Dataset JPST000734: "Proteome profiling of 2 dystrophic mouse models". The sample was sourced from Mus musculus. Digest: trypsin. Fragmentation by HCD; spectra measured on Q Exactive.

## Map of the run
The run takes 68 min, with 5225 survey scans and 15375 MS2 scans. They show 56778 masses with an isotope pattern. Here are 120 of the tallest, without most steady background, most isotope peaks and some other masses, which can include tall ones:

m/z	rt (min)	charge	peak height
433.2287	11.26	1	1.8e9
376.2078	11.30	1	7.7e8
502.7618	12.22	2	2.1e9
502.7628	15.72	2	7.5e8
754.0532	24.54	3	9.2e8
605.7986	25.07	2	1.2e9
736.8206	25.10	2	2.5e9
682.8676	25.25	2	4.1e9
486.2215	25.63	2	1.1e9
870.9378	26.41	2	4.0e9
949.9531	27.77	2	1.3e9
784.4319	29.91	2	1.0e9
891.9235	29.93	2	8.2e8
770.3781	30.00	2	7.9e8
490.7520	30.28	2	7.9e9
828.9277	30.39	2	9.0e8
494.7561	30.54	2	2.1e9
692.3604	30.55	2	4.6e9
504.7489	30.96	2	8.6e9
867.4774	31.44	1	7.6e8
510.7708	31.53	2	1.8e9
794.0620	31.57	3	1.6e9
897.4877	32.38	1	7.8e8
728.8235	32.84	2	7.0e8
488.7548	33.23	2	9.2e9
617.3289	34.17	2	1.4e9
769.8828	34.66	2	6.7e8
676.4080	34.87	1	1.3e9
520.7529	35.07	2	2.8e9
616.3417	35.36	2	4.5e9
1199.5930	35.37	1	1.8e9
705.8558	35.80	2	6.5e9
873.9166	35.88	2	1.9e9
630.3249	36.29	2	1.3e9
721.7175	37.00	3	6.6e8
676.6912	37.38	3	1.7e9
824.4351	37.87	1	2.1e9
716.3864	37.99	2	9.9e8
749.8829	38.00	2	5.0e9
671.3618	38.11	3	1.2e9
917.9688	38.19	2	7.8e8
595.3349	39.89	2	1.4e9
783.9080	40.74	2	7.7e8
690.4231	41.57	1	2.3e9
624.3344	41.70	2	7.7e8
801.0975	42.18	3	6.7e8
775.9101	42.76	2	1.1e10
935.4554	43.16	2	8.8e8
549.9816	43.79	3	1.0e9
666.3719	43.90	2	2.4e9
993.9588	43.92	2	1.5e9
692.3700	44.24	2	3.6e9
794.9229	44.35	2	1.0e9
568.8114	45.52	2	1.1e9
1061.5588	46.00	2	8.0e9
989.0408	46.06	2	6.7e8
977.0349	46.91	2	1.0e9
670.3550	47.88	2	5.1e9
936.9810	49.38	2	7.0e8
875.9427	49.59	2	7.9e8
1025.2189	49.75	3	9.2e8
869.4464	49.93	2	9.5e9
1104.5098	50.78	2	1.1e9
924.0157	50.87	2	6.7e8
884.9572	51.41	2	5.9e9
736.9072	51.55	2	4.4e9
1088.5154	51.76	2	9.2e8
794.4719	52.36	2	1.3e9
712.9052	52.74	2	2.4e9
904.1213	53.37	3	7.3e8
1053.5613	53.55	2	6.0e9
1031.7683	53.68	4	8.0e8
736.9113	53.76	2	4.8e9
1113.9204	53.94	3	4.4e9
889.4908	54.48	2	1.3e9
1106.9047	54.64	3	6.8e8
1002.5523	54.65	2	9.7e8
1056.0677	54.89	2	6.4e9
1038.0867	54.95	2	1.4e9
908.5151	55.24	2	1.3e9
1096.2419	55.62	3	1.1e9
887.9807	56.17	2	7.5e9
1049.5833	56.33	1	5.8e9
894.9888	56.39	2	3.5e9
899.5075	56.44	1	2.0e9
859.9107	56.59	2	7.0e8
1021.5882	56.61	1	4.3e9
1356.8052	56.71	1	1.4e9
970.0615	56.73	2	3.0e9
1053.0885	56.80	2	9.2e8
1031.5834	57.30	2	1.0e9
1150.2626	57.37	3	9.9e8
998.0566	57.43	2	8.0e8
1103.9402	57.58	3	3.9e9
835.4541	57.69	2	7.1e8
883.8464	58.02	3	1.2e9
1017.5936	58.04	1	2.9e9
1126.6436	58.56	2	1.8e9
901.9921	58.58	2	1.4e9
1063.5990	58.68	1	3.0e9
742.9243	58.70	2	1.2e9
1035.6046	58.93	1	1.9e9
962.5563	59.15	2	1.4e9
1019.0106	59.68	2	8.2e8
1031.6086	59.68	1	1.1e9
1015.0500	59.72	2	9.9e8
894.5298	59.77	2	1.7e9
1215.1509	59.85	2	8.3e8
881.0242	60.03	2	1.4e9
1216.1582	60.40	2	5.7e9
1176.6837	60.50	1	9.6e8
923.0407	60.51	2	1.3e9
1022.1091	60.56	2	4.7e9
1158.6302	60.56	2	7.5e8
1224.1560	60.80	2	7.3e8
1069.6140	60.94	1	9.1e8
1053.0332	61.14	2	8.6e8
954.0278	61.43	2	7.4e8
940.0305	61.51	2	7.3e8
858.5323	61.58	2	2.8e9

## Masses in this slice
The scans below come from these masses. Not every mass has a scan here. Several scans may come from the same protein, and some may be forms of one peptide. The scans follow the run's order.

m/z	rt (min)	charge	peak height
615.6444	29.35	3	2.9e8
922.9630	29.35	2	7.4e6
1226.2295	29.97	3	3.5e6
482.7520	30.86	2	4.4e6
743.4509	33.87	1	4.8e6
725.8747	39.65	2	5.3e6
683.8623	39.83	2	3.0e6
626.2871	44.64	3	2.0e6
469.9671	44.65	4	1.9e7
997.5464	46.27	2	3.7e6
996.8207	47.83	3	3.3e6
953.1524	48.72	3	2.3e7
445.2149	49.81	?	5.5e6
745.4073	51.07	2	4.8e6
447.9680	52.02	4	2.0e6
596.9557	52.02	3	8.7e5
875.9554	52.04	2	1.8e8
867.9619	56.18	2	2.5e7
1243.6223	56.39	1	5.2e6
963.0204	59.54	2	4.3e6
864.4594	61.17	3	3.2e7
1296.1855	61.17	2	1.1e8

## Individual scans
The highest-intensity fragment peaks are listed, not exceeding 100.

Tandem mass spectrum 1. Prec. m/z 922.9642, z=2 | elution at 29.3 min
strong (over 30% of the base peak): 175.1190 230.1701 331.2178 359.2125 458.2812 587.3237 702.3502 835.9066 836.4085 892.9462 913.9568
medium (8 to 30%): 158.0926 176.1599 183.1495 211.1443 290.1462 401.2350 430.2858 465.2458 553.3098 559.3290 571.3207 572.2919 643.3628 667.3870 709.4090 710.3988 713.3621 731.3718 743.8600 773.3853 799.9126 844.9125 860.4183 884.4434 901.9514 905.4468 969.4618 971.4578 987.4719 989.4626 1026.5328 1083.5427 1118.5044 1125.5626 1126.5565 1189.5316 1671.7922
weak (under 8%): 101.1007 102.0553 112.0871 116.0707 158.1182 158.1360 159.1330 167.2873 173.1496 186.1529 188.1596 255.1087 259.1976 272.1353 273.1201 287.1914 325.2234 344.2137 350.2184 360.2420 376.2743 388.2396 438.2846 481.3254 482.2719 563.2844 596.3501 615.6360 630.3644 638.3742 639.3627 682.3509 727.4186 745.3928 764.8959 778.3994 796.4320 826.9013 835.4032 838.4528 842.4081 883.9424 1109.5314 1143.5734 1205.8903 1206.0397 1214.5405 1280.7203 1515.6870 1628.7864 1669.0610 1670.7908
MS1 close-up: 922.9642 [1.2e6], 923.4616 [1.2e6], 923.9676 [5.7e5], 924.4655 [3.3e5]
Potential peptides:
1) [TMT6plex]-EVEDASEEAPLRDR (firm, 99%)
From: Sarcalumenin (Srl, Q7TQ48)
Peak identities:
102.0553 → Imm-E
112.0871 → Imm-R-17
158.0926 → y(1)-17
175.1190 → y(1)
183.1495 → int(PL-28)
211.1443 → int(PL)
230.1701 → whole tag
272.1353 → y(2)-18
273.1201 → y(2)-17
290.1462 → y(2)
331.2178 → a(1)
359.2125 → b(1)
430.2858 → a(2)
438.2846 → int(APLR)
458.2812 → b(2)
482.2719 → int(PLRD)
559.3290 → y(4)
563.2844 → y(10)-18(2+)
572.2919 → y(10)(2+)
587.3237 → b(3)
638.3742 → y(5)-18
639.3627 → y(5)-17
702.3502 → b(4)
709.4090 → y(6)-18
710.3988 → y(6)-17
727.4186 → y(6)
743.8600 → y(13)(2+)
745.3928 → a(5)
773.3853 → b(5)
778.3994 → b(12)(2+)
826.9013 → b(13)-18(2+)
835.9066 → b(13)(2+)
836.4085 → b(13)(2+) 13C
838.4528 → y(7)-18
842.4081 → b(6)-18
860.4183 → b(6)
913.9568 → parent-18(2+)
971.4578 → b(7)-18
989.4626 → b(7)
1118.5044 → b(8)
1125.5626 → y(10)-18
1126.5565 → y(10)-17
1143.5734 → y(10)
1189.5316 → b(9)

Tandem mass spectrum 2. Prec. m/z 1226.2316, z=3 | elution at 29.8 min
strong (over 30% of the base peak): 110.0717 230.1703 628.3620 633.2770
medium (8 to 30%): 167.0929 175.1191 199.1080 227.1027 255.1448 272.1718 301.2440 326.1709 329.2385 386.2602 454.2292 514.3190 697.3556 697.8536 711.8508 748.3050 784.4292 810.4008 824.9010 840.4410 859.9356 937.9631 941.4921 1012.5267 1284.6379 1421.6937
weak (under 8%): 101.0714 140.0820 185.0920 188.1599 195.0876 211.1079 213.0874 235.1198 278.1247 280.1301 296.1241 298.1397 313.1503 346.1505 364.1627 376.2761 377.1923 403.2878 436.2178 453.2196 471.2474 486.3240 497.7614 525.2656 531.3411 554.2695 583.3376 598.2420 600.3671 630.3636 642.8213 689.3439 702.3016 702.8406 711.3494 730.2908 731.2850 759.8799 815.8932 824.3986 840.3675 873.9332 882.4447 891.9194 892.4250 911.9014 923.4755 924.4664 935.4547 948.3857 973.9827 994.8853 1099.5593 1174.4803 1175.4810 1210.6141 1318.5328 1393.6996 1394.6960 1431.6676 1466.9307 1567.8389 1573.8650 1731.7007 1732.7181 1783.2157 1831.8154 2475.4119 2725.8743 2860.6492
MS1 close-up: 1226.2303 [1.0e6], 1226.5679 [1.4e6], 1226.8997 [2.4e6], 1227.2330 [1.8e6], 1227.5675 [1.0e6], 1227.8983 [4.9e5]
Potential peptides:
1) [TMT6plex]-VGQNPDTASQGHPEVQAPSQTGSPEAEN[Deamidated]GC[Carbamidomethyl]GSPR (firm, 99%)
From: CapZ-interacting protein (Rcsd1, Q3UZA1)
Peak identities:
101.0714 → Imm-Q
110.0717 → Imm-H
167.0929 → int(GH-28)
175.1191 → y(1)
185.0920 → int(PS)
195.0876 → int(GH)
199.1080 → int(PE-28)
213.0874 → int(PD)
227.1027 → int(PE)
230.1703 → whole tag
235.1198 → int(HP)
255.1448 → y(2)-17
272.1718 → y(2)
280.1301 → int(PEA-18)
298.1397 → int(PEA)
301.2440 → a(1)
313.1503 → int(PSQ)
326.1709 → int(PEV)
329.2385 → b(1)
346.1505 → int(HPE-18)
364.1627 → int(HPE)
386.2602 → b(2)
454.2292 → int(PEVQ)
486.3240 → a(3)
514.3190 → b(3)
525.2656 → int(PEVQA)
600.3671 → a(4)
628.3620 → b(4)
633.2770 → y(6)
702.8406 → b(12)-17(2+)
711.3494 → b(12)(2+)
730.2908 → y(7)-18
731.2850 → y(7)-17
748.3050 → y(7)
759.8799 → b(13)(2+)
815.8932 → b(14)-17(2+)
824.3986 → b(14)(2+)
840.4410 → b(6)
873.9332 → b(15)(2+)
923.4755 → b(7)-18
924.4664 → b(7)-17
937.9631 → b(16)(2+)
941.4921 → b(7)
948.3857 → y(9)
1012.5267 → b(8)
1099.5593 → b(9)
1174.4803 → y(11)
1175.4810 → y(11) 13C
1284.6379 → b(11)
1318.5328 → y(13)
1393.6996 → a(12)
1421.6937 → b(12)

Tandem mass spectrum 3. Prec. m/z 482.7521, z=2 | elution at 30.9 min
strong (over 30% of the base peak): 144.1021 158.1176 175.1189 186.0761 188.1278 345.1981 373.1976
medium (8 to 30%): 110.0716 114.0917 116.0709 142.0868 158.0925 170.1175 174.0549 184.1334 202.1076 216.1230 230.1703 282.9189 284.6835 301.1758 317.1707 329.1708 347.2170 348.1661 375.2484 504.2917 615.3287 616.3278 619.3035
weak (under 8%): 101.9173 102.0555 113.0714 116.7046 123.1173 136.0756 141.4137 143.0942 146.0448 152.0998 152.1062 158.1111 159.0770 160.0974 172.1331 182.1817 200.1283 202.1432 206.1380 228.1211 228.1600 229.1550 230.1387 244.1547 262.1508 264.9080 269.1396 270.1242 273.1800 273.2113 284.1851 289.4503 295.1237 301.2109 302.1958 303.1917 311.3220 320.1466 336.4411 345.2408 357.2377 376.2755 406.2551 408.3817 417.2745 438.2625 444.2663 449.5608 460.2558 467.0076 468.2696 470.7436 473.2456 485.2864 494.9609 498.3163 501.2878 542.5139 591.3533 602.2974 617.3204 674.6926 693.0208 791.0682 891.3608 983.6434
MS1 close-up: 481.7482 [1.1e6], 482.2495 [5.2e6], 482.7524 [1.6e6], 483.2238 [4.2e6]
Potential peptides: unknown

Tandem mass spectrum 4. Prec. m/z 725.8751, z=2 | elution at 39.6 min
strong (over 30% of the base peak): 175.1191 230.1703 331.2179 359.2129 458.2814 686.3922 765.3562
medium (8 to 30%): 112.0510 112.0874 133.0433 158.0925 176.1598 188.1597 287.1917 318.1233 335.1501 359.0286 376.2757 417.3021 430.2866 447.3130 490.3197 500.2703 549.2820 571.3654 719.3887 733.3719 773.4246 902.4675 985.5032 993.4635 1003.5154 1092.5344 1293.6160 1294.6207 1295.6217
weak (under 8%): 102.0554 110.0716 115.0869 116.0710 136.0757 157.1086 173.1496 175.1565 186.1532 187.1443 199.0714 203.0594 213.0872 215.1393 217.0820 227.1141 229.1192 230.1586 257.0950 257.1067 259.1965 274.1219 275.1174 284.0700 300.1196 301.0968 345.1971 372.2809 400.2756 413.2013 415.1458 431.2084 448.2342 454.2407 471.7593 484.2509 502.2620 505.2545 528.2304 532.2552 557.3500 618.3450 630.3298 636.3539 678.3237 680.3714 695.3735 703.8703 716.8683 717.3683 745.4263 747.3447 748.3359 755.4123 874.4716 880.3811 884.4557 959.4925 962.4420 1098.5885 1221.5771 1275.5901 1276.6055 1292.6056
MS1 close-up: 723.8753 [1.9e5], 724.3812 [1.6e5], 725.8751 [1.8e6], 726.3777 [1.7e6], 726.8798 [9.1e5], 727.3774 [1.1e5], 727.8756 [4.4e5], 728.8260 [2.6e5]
Potential peptides:
1) [TMT6plex]-EVLDSETLC[Carbamidomethyl]R (firm, 99%)
From: Serine/threonine-protein kinase STK11 (Stk11, Q9WTK7)
Peak identities:
102.0554 → Imm-E
112.0874 → Imm-R-17
133.0433 → Imm-C(cam)
157.1086 → y(1)-18
158.0925 → y(1)-17
175.1191 → y(1)
187.1443 → int(TL-28)
199.0714 → int(SE-18)
215.1393 → int(TL)
217.0820 → int(SE)
229.1192 → int(LD)
230.1703 → whole tag
274.1219 → int(LC[Carbamidomethyl])
318.1233 → y(2)-17
331.2179 → a(1)
335.1501 → y(2)
359.2129 → b(1)
430.2866 → a(2)
431.2084 → y(3)-17
448.2342 → y(3)
458.2814 → b(2)
532.2552 → y(4)-17
549.2820 → y(4)
571.3654 → b(3)
678.3237 → y(5)
686.3922 → b(4)
716.8683 → parent-18(2+)
717.3683 → parent-17(2+)
745.4263 → a(5)
747.3447 → y(6)-18
748.3359 → y(6)-17
755.4123 → b(5)-18
765.3562 → y(6)
773.4246 → b(5)
874.4716 → a(6)
880.3811 → y(7)
884.4557 → b(6)-18
902.4675 → b(6)
985.5032 → b(7)-18
993.4635 → y(8)
1003.5154 → b(7)
1092.5344 → y(9)
1098.5885 → b(8)-18

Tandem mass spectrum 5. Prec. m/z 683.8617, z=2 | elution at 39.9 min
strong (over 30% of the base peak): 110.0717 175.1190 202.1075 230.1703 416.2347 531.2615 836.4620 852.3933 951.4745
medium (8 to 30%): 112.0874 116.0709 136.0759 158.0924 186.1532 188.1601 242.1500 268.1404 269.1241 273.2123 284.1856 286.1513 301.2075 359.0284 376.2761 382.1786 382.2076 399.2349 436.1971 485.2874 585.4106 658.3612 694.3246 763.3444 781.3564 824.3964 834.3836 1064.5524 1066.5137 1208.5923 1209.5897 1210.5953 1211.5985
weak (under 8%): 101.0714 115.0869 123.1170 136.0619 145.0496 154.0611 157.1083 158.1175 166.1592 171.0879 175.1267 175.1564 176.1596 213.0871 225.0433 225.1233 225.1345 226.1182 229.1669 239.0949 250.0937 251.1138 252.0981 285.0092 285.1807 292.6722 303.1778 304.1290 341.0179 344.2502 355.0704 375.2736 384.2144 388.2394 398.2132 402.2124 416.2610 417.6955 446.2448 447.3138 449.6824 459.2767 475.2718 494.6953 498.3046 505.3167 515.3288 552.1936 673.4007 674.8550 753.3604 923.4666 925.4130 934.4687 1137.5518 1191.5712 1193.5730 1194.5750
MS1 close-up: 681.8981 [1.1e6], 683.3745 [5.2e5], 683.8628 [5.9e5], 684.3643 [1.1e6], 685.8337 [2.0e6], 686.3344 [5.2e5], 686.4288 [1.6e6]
Potential peptides:
1) [TMT6plex]-ADDYSAVLQR (firm, 99%)
From: Sarcalumenin (Srl, Q7TQ48)
Peak identities:
101.0714 → Imm-Q
112.0874 → Imm-R-17
136.0759 → Imm-Y
157.1083 → y(1)-18
158.0924 → y(1)-17
175.1190 → y(1)
230.1703 → whole tag
242.1500 → int(LQ)
273.2123 → a(1)
286.1513 → y(2)-17
301.2075 → b(1)
303.1778 → y(2)
388.2394 → a(2)
399.2349 → y(3)-17
416.2347 → b(2)
416.2610 → y(3)
498.3046 → y(4)-17
515.3288 → y(4)
531.2615 → b(3)
673.4007 → y(6)
674.8550 → parent-18(2+)
694.3246 → b(4)
753.3604 → a(5)
763.3444 → b(5)-18
781.3564 → b(5)
824.3964 → a(6)
834.3836 → b(6)-18
836.4620 → y(7)
852.3933 → b(6)
934.4687 → y(8)-17
1064.5524 → b(8)
1066.5137 → y(9)

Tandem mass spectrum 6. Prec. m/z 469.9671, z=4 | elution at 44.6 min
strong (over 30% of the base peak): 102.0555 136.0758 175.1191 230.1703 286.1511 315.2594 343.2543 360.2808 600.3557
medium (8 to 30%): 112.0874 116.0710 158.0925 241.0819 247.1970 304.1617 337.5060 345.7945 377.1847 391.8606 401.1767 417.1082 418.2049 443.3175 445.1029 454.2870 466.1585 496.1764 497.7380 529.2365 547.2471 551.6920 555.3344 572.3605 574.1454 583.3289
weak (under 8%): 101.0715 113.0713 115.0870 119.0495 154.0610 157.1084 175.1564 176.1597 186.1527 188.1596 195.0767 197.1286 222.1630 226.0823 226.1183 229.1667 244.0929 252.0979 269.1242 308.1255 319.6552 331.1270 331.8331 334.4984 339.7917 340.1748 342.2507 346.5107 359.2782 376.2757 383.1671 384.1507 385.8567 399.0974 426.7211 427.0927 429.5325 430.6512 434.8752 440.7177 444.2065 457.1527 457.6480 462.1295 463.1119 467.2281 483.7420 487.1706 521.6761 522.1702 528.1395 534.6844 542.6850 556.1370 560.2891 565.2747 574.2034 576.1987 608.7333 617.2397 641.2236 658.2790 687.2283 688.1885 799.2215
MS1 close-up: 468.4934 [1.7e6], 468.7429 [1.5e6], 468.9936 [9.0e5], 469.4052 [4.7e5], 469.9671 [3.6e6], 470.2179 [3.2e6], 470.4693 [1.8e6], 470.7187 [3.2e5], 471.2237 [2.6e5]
Potential peptides:
1) [TMT6plex]-LQELEGTYEENER, carrying a calcium ion in place of two protons (+37.947 Da) at an undetermined site (good, 90%)
From: Laminin subunit beta-2 (Lamb2, Q61292)
Peak identities:
101.0715 → Imm-Q
102.0555 → Imm-E
112.0874 → Imm-R-17
136.0758 → Imm-Y
157.1084 → y(1)-18
158.0925 → y(1)-17
175.1191 → y(1)
226.0823 → int(EN-18)
230.1703 → whole tag
244.0929 → int(EN)
286.1511 → y(2)-18
304.1617 → y(2)
315.2594 → a(1)
343.2543 → b(1)
401.1767 → y(3)-17
418.2049 → y(3)
443.3175 → a(2)
454.2870 → b(2)-17
529.2365 → y(4)-18
547.2471 → y(4)
572.3605 → a(3)
574.1454 → int(YE[Cation:Ca]EN)
583.3289 → b(3)-17
600.3557 → b(3)

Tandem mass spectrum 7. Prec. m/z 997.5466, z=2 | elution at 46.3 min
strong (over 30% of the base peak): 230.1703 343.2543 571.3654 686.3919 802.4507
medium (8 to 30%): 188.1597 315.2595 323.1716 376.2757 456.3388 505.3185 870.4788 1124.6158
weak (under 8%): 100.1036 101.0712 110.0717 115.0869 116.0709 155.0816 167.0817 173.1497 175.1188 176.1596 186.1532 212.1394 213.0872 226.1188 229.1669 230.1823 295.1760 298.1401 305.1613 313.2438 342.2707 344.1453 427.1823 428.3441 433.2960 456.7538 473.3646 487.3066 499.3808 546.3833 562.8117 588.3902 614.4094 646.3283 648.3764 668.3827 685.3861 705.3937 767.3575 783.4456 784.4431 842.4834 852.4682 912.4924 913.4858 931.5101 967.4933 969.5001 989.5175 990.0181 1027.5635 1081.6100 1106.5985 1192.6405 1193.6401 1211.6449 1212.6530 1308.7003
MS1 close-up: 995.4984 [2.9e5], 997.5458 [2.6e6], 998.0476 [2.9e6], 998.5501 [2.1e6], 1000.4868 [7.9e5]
Potential peptides:
1) [TMT6plex]-ILDDPSPPQPGE[Methyl]EK[TMT6plex] (good, 90%)
From: Carnitine O-palmitoyltransferase 1, muscle isoform (Cpt1b, Q924X2)
Peak identities:
101.0712 → Imm-Q
155.0816 → int(PG)
213.0872 → int(DP)
226.1188 → int(PQ)
230.1703 → whole tag
298.1401 → int(PGE[Methyl])
315.2595 → a(1)
323.1716 → int(PPQ)
343.2543 → b(1)
344.1453 → int(LDD)
376.2757 → y(1)
427.1823 → int(PGE[Methyl]E)
428.3441 → a(2)
456.3388 → b(2)
487.3066 → y(2)-18
505.3185 → y(2)
562.8117 → y(8)(2+)
571.3654 → b(3)
648.3764 → y(3)
668.3827 → b(4)-18
686.3919 → b(4)
705.3937 → y(4)
783.4456 → b(5)
784.4431 → y(5)-18
802.4507 → y(5)
842.4834 → a(6)
852.4682 → b(6)-18
870.4788 → b(6)
912.4924 → y(6)-18
913.4858 → y(6)-17
1027.5635 → y(7)
1106.5985 → y(8)-18
1124.6158 → y(8)
1192.6405 → b(9)
1193.6401 → y(9)-18
1211.6449 → y(9)
1212.6530 → y(9) 13C
1308.7003 → y(10)

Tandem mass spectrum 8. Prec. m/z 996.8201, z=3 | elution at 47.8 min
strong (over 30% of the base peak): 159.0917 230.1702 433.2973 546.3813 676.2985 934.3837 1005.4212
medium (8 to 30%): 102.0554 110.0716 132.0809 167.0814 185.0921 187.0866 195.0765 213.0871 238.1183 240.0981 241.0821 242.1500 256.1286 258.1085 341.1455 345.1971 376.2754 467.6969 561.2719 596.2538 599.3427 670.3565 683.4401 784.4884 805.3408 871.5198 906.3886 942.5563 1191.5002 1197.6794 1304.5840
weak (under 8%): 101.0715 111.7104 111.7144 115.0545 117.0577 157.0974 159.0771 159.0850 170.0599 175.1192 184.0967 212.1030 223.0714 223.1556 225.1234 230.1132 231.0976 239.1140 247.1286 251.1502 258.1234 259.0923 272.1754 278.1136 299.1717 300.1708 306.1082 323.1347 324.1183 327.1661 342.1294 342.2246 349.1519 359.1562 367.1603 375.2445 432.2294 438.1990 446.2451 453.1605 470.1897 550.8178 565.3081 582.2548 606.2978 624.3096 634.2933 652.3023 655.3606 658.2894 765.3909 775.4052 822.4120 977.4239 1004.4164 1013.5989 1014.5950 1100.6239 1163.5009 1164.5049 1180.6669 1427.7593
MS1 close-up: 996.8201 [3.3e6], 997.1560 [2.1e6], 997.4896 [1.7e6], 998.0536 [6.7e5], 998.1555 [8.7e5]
Potential peptides:
1) [TMT6plex]-DSEDEEAWIQETEPSAASTHLGK[TMT6plex] (firm, 99%)
From: Spectrin alpha chain, erythrocytic 1 (Spta1, P08032)
Peak identities:
101.0715 → Imm-Q
102.0554 → Imm-E
110.0716 → Imm-H
157.0974 → int(PS-28)
159.0771 → int(SA)
159.0917 → Imm-W
167.0814 → int(PS-18)
185.0921 → int(PS)
212.1030 → int(SAA-18)
213.0871 → int(ET-18)
223.1556 → int(HL-28)
230.1132 → int(SAA)
230.1702 → whole tag
231.0976 → int(ET)
238.1183 → int(PSA-18)
239.1140 → int(TH)
240.0981 → int(QE-18)
241.0821 → int(EE-18)
242.1500 → int(IQ)
251.1502 → int(HL)
256.1286 → int(PSA)
258.1085 → int(QE)
258.1234 → int(AW)
259.0923 → int(EE)
272.1754 → int(WI-28)
300.1708 → int(WI)
327.1661 → int(PSAA)
341.1455 → int(QET-18)
342.2246 → y(4)(2+)
345.1971 → b(1)
359.1562 → int(QET)
376.2754 → y(1)
432.2294 → b(2)
433.2973 → y(2)
546.3813 → y(3)
550.8178 → y(9)(2+)
561.2719 → b(3)
599.3427 → y(10)(2+)
658.2894 → b(4)-18
676.2985 → b(4)
683.4401 → y(4)
784.4884 → y(5)
805.3408 → b(5)
871.5198 → y(6)
906.3886 → a(6)
934.3837 → b(6)
942.5563 → y(7)
977.4239 → a(7)
1005.4212 → b(7)
1013.5989 → y(8)
1100.6239 → y(9)
1163.5009 → a(8)
1164.5049 → a(8) 13C
1191.5002 → b(8)
1197.6794 → y(10)
1304.5840 → b(9)
1427.7593 → y(12)

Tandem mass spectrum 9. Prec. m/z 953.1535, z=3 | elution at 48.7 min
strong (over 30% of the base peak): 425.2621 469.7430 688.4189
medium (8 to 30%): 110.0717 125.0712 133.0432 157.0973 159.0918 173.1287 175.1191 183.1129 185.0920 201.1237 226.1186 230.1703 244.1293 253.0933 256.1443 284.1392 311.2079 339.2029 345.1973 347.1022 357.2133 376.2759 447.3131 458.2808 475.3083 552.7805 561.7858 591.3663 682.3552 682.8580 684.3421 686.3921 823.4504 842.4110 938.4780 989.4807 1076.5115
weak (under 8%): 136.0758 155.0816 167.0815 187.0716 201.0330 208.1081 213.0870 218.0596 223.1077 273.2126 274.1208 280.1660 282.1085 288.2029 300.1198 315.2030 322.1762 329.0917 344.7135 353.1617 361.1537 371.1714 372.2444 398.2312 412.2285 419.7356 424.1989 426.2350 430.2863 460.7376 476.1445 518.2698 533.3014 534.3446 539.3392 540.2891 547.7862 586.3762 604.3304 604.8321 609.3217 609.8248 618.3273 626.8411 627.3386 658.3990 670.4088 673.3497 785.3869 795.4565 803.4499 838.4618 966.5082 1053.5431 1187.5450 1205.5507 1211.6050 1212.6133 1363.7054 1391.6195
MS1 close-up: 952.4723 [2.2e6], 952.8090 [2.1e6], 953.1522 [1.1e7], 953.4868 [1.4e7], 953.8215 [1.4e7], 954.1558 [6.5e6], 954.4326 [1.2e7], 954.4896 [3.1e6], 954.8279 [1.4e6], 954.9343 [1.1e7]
Potential peptides:
1) [TMT6plex]-DIK[Succinyl]HDPSLQPWSASYDPGSAK[TMT6plex] (fair, 75%)
From: Carbonic anhydrase 3 (Ca3, P16015), if the peptide is right
Peak identities:
110.0717 → Imm-H
136.0758 → Imm-Y
155.0816 → int(PG)
157.0973 → int(PS-28)
159.0918 → Imm-W
167.0815 → int(PS-18)
173.1287 → int(SL-28)
183.1129 → int(SL-18)
185.0920 → int(PS)
201.1237 → int(SL)
213.0870 → int(DP)
226.1186 → int(QP)
230.1703 → whole tag
253.0933 → int(HD)
256.1443 → int(PW-28)
274.1208 → int(WS)
282.1085 → int(DPS-18)
284.1392 → int(PW)
300.1198 → int(DPS)
339.2029 → int(LQP)
344.7135 → y(5)(2+)
345.1973 → b(1)
353.1617 → int(PWS-18)
371.1714 → int(PWS)
376.2759 → y(1)
412.2285 → b(4)(2+)
426.2350 → int(PSLQ)
430.2863 → a(2)
447.3131 → y(2)
458.2808 → b(2)
460.7376 → b(5)-18(2+)
469.7430 → b(5)(2+)
518.2698 → b(6)(2+)
534.3446 → y(3)
552.7805 → b(7)-18(2+)
561.7858 → b(7)(2+)
591.3663 → y(4)
609.3217 → b(8)-18(2+)
609.8248 → b(8)-18(2+) 13C
618.3273 → b(8)(2+)
658.3990 → a(3)
670.4088 → y(5)-18
673.3497 → b(9)-18(2+)
682.3552 → b(9)(2+)
682.8580 → b(9)(2+) 13C
686.3921 → b(3)
688.4189 → y(5)
795.4565 → a(4)
803.4499 → y(6)
823.4504 → b(4)
938.4780 → b(5)
966.5082 → y(7)
1053.5431 → y(8)
1076.5115 → b(16)-18(2+)
1211.6050 → y(10)
1212.6133 → y(10) 13C
1363.7054 → b(9)

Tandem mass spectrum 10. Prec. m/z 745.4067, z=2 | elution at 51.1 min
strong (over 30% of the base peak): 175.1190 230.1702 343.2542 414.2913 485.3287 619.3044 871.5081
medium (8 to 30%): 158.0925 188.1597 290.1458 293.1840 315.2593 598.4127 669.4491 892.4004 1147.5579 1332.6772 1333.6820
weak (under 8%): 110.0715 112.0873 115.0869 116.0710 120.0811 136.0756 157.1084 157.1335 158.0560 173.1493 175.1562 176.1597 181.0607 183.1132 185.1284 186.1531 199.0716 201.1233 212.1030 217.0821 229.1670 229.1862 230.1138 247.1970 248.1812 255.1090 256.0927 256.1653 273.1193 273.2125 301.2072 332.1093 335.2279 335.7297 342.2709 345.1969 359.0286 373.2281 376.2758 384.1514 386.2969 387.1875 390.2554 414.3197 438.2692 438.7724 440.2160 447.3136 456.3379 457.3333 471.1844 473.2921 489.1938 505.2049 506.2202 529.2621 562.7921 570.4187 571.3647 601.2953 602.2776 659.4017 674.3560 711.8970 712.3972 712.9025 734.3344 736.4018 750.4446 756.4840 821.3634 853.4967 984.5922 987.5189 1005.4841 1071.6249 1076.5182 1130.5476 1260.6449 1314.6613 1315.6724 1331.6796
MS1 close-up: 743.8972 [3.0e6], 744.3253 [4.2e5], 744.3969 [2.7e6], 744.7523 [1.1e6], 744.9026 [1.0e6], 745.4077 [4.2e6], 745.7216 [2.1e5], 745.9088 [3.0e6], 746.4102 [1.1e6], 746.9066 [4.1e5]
Potential peptides:
1) [TMT6plex]-LAALASDISEDR (firm, 99%)
From: Nuclear pore complex protein Nup133 (Nup133, Q8R0G9)
Peak identities:
112.0873 → Imm-R-17
157.1084 → y(1)-18
157.1335 → int(AL-28)
158.0925 → y(1)-17
175.1190 → y(1)
183.1132 → int(IS-18)
185.1284 → int(AL)
199.0716 → int(SE-18)
201.1233 → int(IS)
217.0821 → int(SE)
230.1702 → whole tag
256.1653 → int(AAL)
273.1193 → y(2)-17
290.1458 → y(2)
315.2593 → a(1)
332.1093 → int(SED)
343.2542 → b(1)
386.2969 → a(2)
387.1875 → int(LASD)
414.2913 → b(2)
457.3333 → a(3)
485.3287 → b(3)
489.1938 → y(4)-17
506.2202 → y(4)
570.4187 → a(4)
598.4127 → b(4)
601.2953 → y(5)-18
602.2776 → y(5)-17
619.3044 → y(5)
669.4491 → b(5)
734.3344 → y(6)
736.4018 → parent-18(2+)
756.4840 → b(6)
821.3634 → y(7)
853.4967 → b(7)-18
871.5081 → b(7)
892.4004 → y(8)
984.5922 → b(8)
1005.4841 → y(9)
1071.6249 → b(9)
1076.5182 → y(10)
1147.5579 → y(11)

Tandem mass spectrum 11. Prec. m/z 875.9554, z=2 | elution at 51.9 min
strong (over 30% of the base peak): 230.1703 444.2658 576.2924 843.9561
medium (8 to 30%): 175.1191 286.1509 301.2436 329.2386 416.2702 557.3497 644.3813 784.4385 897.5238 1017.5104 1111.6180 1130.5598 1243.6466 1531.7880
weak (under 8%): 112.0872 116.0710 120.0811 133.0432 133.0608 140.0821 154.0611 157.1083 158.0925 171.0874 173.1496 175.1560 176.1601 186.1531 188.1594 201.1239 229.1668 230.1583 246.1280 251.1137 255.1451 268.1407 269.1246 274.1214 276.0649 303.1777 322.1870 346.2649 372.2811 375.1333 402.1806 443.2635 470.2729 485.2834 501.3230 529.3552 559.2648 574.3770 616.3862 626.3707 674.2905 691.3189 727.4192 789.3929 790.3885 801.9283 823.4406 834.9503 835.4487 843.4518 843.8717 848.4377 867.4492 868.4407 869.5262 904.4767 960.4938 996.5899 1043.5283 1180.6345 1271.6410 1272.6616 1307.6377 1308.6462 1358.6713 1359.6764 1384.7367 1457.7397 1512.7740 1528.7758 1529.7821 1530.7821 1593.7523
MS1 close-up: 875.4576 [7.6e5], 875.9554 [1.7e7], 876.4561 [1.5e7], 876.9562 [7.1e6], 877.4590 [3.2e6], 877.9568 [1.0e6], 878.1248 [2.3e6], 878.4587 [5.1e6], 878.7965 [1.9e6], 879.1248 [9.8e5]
Potential peptides:
1) [TMT6plex]-VDISM[Oxidation]GLVDC[Carbamidomethyl]IQR (firm, 99%)
From: Carnitine O-palmitoyltransferase 1, muscle isoform (Cpt1b, Q924X2)
Peak identities:
112.0872 → Imm-R-17
133.0432 → Imm-C(cam)
157.1083 → y(1)-18
158.0925 → y(1)-17
175.1191 → y(1)
201.1239 → int(IS)
230.1703 → whole tag
246.1280 → int(C[Carbamidomethyl]I-28)
274.1214 → int(C[Carbamidomethyl]I)
276.0649 → int(DC[Carbamidomethyl])
286.1509 → y(2)-17
301.2436 → a(1)
303.1777 → y(2)
329.2386 → b(1)
375.1333 → int(VDC[Carbamidomethyl])
402.1806 → int(C[Carbamidomethyl]IQ)
416.2702 → a(2)
444.2658 → b(2)
529.3552 → a(3)
557.3497 → b(3)
559.2648 → y(4)-17
576.2924 → y(4)
616.3862 → a(4)
626.3707 → b(4)-18
644.3813 → b(4)
674.2905 → y(5)-17
691.3189 → y(5)
727.4192 → b(5)-64
784.4385 → b(6)-64
790.3885 → y(6)
843.9561 → parent-64(2+)
848.4377 → b(6)
867.4492 → parent-17(2+)
897.5238 → b(7)-64
960.4938 → y(8)
996.5899 → b(8)-64
1043.5283 → y(9)-64
1111.6180 → b(9)-64
1130.5598 → y(10)-64
1243.6466 → y(11)-64
1307.6377 → y(11)
1308.6462 → y(11) 13C
1358.6713 → y(12)-64
1359.6764 → y(12)-64 13C
1384.7367 → b(11)-64

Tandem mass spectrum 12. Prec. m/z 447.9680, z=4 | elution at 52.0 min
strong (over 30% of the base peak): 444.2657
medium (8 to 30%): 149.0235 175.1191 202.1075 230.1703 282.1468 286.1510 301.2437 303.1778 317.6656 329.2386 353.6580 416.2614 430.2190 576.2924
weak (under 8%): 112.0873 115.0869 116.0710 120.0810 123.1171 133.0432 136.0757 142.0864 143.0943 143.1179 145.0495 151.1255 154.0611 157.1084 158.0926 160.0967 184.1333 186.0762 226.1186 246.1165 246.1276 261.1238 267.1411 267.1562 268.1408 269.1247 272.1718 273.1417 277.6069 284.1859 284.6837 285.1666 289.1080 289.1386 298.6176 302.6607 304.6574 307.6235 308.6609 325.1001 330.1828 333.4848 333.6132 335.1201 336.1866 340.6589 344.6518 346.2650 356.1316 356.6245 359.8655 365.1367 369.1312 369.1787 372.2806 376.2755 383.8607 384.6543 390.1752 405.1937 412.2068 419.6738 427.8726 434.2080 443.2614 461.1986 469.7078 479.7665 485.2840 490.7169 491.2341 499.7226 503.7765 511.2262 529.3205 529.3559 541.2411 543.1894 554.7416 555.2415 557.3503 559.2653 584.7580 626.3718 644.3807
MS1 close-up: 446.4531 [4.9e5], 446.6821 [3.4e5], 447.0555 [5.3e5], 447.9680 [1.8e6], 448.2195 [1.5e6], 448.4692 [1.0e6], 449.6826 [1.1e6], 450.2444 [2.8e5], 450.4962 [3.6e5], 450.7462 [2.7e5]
Relative to scan 11, the neutral mass is about 37.95 Da heavier. Recurring here: scan 11's b(1), b(2), b(3), b(4), y(1), y(2) and y(4).
Potential peptides:
1) [TMT6plex]-VDISM[Oxidation]GLVDC[Carbamidomethyl]IQR with a calcium ion in place of two protons (+37.947 Da); the site is not settled (good, 90%)
From: Carnitine O-palmitoyltransferase 1, muscle isoform (Cpt1b, Q924X2)
Peak identities:
112.0873 → Imm-R-17
133.0432 → Imm-C(cam)
157.1084 → y(1)-18
158.0926 → y(1)-17
175.1191 → y(1)
230.1703 → whole tag
285.1666 → y(2)-18
286.1510 → y(2)-17
301.2437 → a(1)
303.1778 → y(2)
329.2386 → b(1)
356.1316 → y(5)-18(2+)
356.6245 → y(5)-17(2+)
365.1367 → y(5)(2+)
416.2614 → y(3)
444.2657 → b(2)
490.7169 → y(8)-18(2+)
499.7226 → y(8)(2+)
529.3559 → a(3)
557.3503 → b(3)
559.2653 → y(4)-17
576.2924 → y(4)
626.3718 → b(4)-18
644.3807 → b(4)

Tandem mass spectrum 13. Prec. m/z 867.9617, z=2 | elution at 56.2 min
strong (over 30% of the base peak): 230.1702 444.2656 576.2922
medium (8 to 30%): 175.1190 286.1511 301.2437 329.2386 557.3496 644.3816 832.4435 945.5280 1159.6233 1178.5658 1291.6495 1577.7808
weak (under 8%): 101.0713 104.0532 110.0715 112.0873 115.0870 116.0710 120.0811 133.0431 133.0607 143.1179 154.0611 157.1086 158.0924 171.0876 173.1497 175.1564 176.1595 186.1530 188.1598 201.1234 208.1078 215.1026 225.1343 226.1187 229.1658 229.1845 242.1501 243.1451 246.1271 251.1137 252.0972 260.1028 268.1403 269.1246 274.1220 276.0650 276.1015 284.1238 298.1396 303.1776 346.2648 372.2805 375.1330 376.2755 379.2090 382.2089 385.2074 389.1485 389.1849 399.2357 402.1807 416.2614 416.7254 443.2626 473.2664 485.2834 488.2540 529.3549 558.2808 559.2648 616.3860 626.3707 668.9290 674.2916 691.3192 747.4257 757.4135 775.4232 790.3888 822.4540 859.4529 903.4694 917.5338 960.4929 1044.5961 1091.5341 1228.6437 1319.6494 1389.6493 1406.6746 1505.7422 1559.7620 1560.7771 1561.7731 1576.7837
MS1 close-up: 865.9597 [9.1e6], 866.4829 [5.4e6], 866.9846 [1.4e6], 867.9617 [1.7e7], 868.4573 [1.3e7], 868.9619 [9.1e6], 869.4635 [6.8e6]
Relative to scan 11, this peptide measures about 15.99 Da lighter. The peaks in common include scan 11's b(3), b(4), y(1), y(2), y(4), y(5), y(6) and y(8). Moved by the same mass: that scan's b(6) to 832.4435, y(11) to 1291.6495.
Potential peptides:
1) [TMT6plex]-VDISMGLVDC[Carbamidomethyl]IQR (firm, 99%)
From: Carnitine O-palmitoyltransferase 1, muscle isoform (Cpt1b, Q924X2)
Peak identities:
101.0713 → Imm-Q
104.0532 → Imm-M
112.0873 → Imm-R-17
133.0431 → Imm-C(cam)
157.1086 → y(1)-18
158.0924 → y(1)-17
175.1190 → y(1)
201.1234 → int(IS)
215.1026 → int(VD)
230.1702 → whole tag
242.1501 → int(IQ)
246.1271 → int(C[Carbamidomethyl]I-28)
274.1220 → int(C[Carbamidomethyl]I)
276.0650 → int(DC[Carbamidomethyl])
276.1015 → int(SMG)
286.1511 → y(2)-17
301.2437 → a(1)
303.1776 → y(2)
329.2386 → b(1)
375.1330 → int(VDC[Carbamidomethyl])
385.2074 → int(GLVD)
389.1485 → int(DC[Carbamidomethyl]I)
389.1849 → int(ISMG)
399.2357 → y(3)-17
402.1807 → int(C[Carbamidomethyl]IQ)
416.2614 → y(3)
444.2656 → b(2)
529.3549 → a(3)
557.3496 → b(3)
558.2808 → y(4)-18
559.2648 → y(4)-17
576.2922 → y(4)
616.3860 → a(4)
626.3707 → b(4)-18
644.3816 → b(4)
674.2916 → y(5)-17
691.3192 → y(5)
747.4257 → a(5)
757.4135 → b(5)-18
775.4232 → b(5)
790.3888 → y(6)
832.4435 → b(6)
903.4694 → y(7)
917.5338 → a(7)
945.5280 → b(7)
960.4929 → y(8)
1044.5961 → b(8)
1091.5341 → y(9)
1159.6233 → b(9)
1178.5658 → y(10)
1291.6495 → y(11)
1319.6494 → b(10)
1389.6493 → y(12)-17
1406.6746 → y(12)

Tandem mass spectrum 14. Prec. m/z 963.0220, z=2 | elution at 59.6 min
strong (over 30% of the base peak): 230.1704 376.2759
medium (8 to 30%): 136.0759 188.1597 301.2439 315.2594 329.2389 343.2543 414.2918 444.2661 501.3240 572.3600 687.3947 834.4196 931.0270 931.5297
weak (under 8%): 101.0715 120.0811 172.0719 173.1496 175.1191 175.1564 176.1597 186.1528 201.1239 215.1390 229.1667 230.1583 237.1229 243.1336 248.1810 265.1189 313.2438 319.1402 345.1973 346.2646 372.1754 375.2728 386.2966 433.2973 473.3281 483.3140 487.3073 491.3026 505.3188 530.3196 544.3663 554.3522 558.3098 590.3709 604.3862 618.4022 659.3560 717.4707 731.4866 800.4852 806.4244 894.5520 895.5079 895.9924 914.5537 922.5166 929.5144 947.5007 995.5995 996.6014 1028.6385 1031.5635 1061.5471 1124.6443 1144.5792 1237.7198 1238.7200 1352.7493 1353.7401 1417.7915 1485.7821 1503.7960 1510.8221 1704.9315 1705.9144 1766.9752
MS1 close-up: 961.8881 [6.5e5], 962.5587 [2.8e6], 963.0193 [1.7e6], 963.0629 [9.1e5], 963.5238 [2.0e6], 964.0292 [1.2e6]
Potential peptides:
1) [TMT6plex]-VDNEFLNM[Oxidation]LLDK[TMT6plex] (good, 90%)
From: SURP and G-patch domain-containing protein 2 (Sugp2, Q8CH09)
Peak identities:
120.0811 → Imm-F
230.1704 → whole tag
301.2439 → a(1)
329.2389 → b(1)
376.2759 → y(1)
444.2661 → b(2)
491.3026 → y(2)
558.3098 → b(3)
604.3862 → y(3)
717.4707 → y(4)
806.4244 → a(5)
834.4196 → b(5)
914.5537 → y(6)-64
931.0270 → parent-64(2+)
931.5297 → parent-64(2+) 13C
947.5007 → b(6)
1061.5471 → b(7)
1144.5792 → b(8)-64
1417.7915 → y(10)-64
1485.7821 → b(11)-64
Likely also present: [TMT6plex]-LASADIETYLLEK[TMT6plex], 2+, precursor 962.56. Ions: b(2) 414.2918, b(3) 501.3240, y(2) 505.3188, b(4) 572.3600, y(3) 618.4022, y(4) 731.4866, y(5) 894.5520, b(7) 929.5144, y(6) 995.5995, y(7) 1124.6443, y(8) 1237.7198, y(9) 1352.7493, y(11) 1510.8221

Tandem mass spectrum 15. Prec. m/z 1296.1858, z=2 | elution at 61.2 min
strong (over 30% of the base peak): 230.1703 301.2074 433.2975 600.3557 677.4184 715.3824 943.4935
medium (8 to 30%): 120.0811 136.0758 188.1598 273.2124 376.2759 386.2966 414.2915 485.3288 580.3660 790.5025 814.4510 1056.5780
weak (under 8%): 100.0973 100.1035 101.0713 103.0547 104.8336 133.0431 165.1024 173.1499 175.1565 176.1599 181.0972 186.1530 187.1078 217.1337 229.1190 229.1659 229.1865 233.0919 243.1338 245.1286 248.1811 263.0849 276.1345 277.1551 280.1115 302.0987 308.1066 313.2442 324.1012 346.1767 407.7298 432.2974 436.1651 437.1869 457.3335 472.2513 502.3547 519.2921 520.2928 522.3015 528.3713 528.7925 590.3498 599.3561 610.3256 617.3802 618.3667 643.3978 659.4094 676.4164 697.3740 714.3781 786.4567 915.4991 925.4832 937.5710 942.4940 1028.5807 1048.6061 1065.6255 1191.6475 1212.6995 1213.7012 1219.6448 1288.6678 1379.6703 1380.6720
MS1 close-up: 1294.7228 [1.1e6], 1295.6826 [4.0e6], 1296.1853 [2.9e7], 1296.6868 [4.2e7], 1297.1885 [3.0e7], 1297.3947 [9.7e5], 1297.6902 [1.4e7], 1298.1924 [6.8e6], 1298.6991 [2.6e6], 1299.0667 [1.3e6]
Potential peptides:
1) [TMT6plex]-ALADDVELYC[Carbamidomethyl]FQFLPFGK[TMT6plex] (firm, 99%)
From: Carnitine O-palmitoyltransferase 1, muscle isoform (Cpt1b, Q924X2)
Peak identities:
101.0713 → Imm-Q
120.0811 → Imm-F
133.0431 → Imm-C(cam)
136.0758 → Imm-Y
217.1337 → int(PF-28)
229.1190 → int(VE)
230.1703 → whole tag
243.1338 → int(EL)
245.1286 → int(PF)
273.2124 → a(1)
276.1345 → int(FQ)
277.1551 → int(LY)
280.1115 → int(C[Carbamidomethyl]F-28)
301.2074 → b(1)
302.0987 → int(ADD)
308.1066 → int(C[Carbamidomethyl]F)
324.1012 → int(YC[Carbamidomethyl])
376.2759 → y(1)
386.2966 → a(2)
414.2915 → b(2)
433.2975 → y(2)
436.1651 → int(C[Carbamidomethyl]FQ)
437.1869 → int(LYC[Carbamidomethyl])
457.3335 → a(3)
485.3288 → b(3)
580.3660 → y(3)
600.3557 → b(4)
659.4094 → y(4)-18
677.4184 → y(4)
697.3740 → b(5)-18
715.3824 → b(5)
786.4567 → a(6)
790.5025 → y(5)
814.4510 → b(6)
915.4991 → a(7)
925.4832 → b(7)-18
937.5710 → y(6)
943.4935 → b(7)
1028.5807 → a(8)
1048.6061 → y(7)-17
1056.5780 → b(8)
1065.6255 → y(7)
1191.6475 → a(9)
1212.6995 → y(8)
1213.7012 → y(8) 13C
1219.6448 → b(9)
1379.6703 → b(10)
1380.6720 → b(10) 13C

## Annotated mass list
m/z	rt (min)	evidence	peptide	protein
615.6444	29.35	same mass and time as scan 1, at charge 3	[TMT6plex]-EVEDASEEAPLRDR	Srl
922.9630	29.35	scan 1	[TMT6plex]-EVEDASEEAPLRDR	Srl
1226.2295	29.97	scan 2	[TMT6plex]-VGQNPDTASQGHPEVQAPSQTGSPEAEN[Deamidated]GC[Carbamidomethyl]GSPR	Rcsd1
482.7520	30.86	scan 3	not assigned	-
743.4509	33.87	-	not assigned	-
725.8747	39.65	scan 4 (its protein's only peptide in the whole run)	[TMT6plex]-EVLDSETLC[Carbamidomethyl]R	Stk11 (rests on one peptide)
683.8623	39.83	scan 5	[TMT6plex]-ADDYSAVLQR	Srl
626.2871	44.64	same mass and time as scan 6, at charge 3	[TMT6plex]-LQELEGTYEENER, carrying a calcium ion in place of two protons (+37.947 Da) at an undetermined site	Lamb2
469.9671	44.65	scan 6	[TMT6plex]-LQELEGTYEENER with a calcium ion in place of two protons (+37.947 Da); the site is not settled	Lamb2
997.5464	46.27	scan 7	[TMT6plex]-ILDDPSPPQPGE[Methyl]EK[TMT6plex]	Cpt1b
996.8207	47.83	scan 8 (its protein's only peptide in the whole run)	[TMT6plex]-DSEDEEAWIQETEPSAASTHLGK[TMT6plex]	Spta1 (rests on one peptide)
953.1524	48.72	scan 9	[TMT6plex]-DIK[Succinyl]HDPSLQPWSASYDPGSAK[TMT6plex] (uncertain)	Ca3, if the peptide is right
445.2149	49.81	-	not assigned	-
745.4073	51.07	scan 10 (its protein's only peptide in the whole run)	[TMT6plex]-LAALASDISEDR	Nup133 (rests on one peptide)
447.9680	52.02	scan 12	[TMT6plex]-VDISM[Oxidation]GLVDC[Carbamidomethyl]IQR + a calcium ion in place of two protons (+37.947 Da) (site open)	Cpt1b
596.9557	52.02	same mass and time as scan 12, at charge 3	[TMT6plex]-VDISM[Oxidation]GLVDC[Carbamidomethyl]IQR plus a calcium ion in place of two protons (+37.947 Da), site not determined	Cpt1b
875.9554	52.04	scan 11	[TMT6plex]-VDISM[Oxidation]GLVDC[Carbamidomethyl]IQR	Cpt1b
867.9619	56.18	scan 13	[TMT6plex]-VDISMGLVDC[Carbamidomethyl]IQR	Cpt1b
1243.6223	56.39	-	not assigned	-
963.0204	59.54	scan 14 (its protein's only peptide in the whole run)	[TMT6plex]-VDNEFLNM[Oxidation]LLDK[TMT6plex]	Sugp2 (rests on one peptide)
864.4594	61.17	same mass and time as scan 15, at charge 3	[TMT6plex]-ALADDVELYC[Carbamidomethyl]FQFLPFGK[TMT6plex]	Cpt1b
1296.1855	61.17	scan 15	[TMT6plex]-ALADDVELYC[Carbamidomethyl]FQFLPFGK[TMT6plex]	Cpt1b

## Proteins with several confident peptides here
- Scans 1 and 5: 2 peptides of Sarcalumenin (Srl, Q7TQ48). These scans cover residues 21-34 and 49-58 of its 472 residues.
- Scans 7, 11, 12, 13 and 15: 3 peptides of Carnitine O-palmitoyltransferase 1, muscle isoform (Cpt1b, Q924X2). These scans cover residues 77-89, 367-380 and 539-556 of its 772 residues.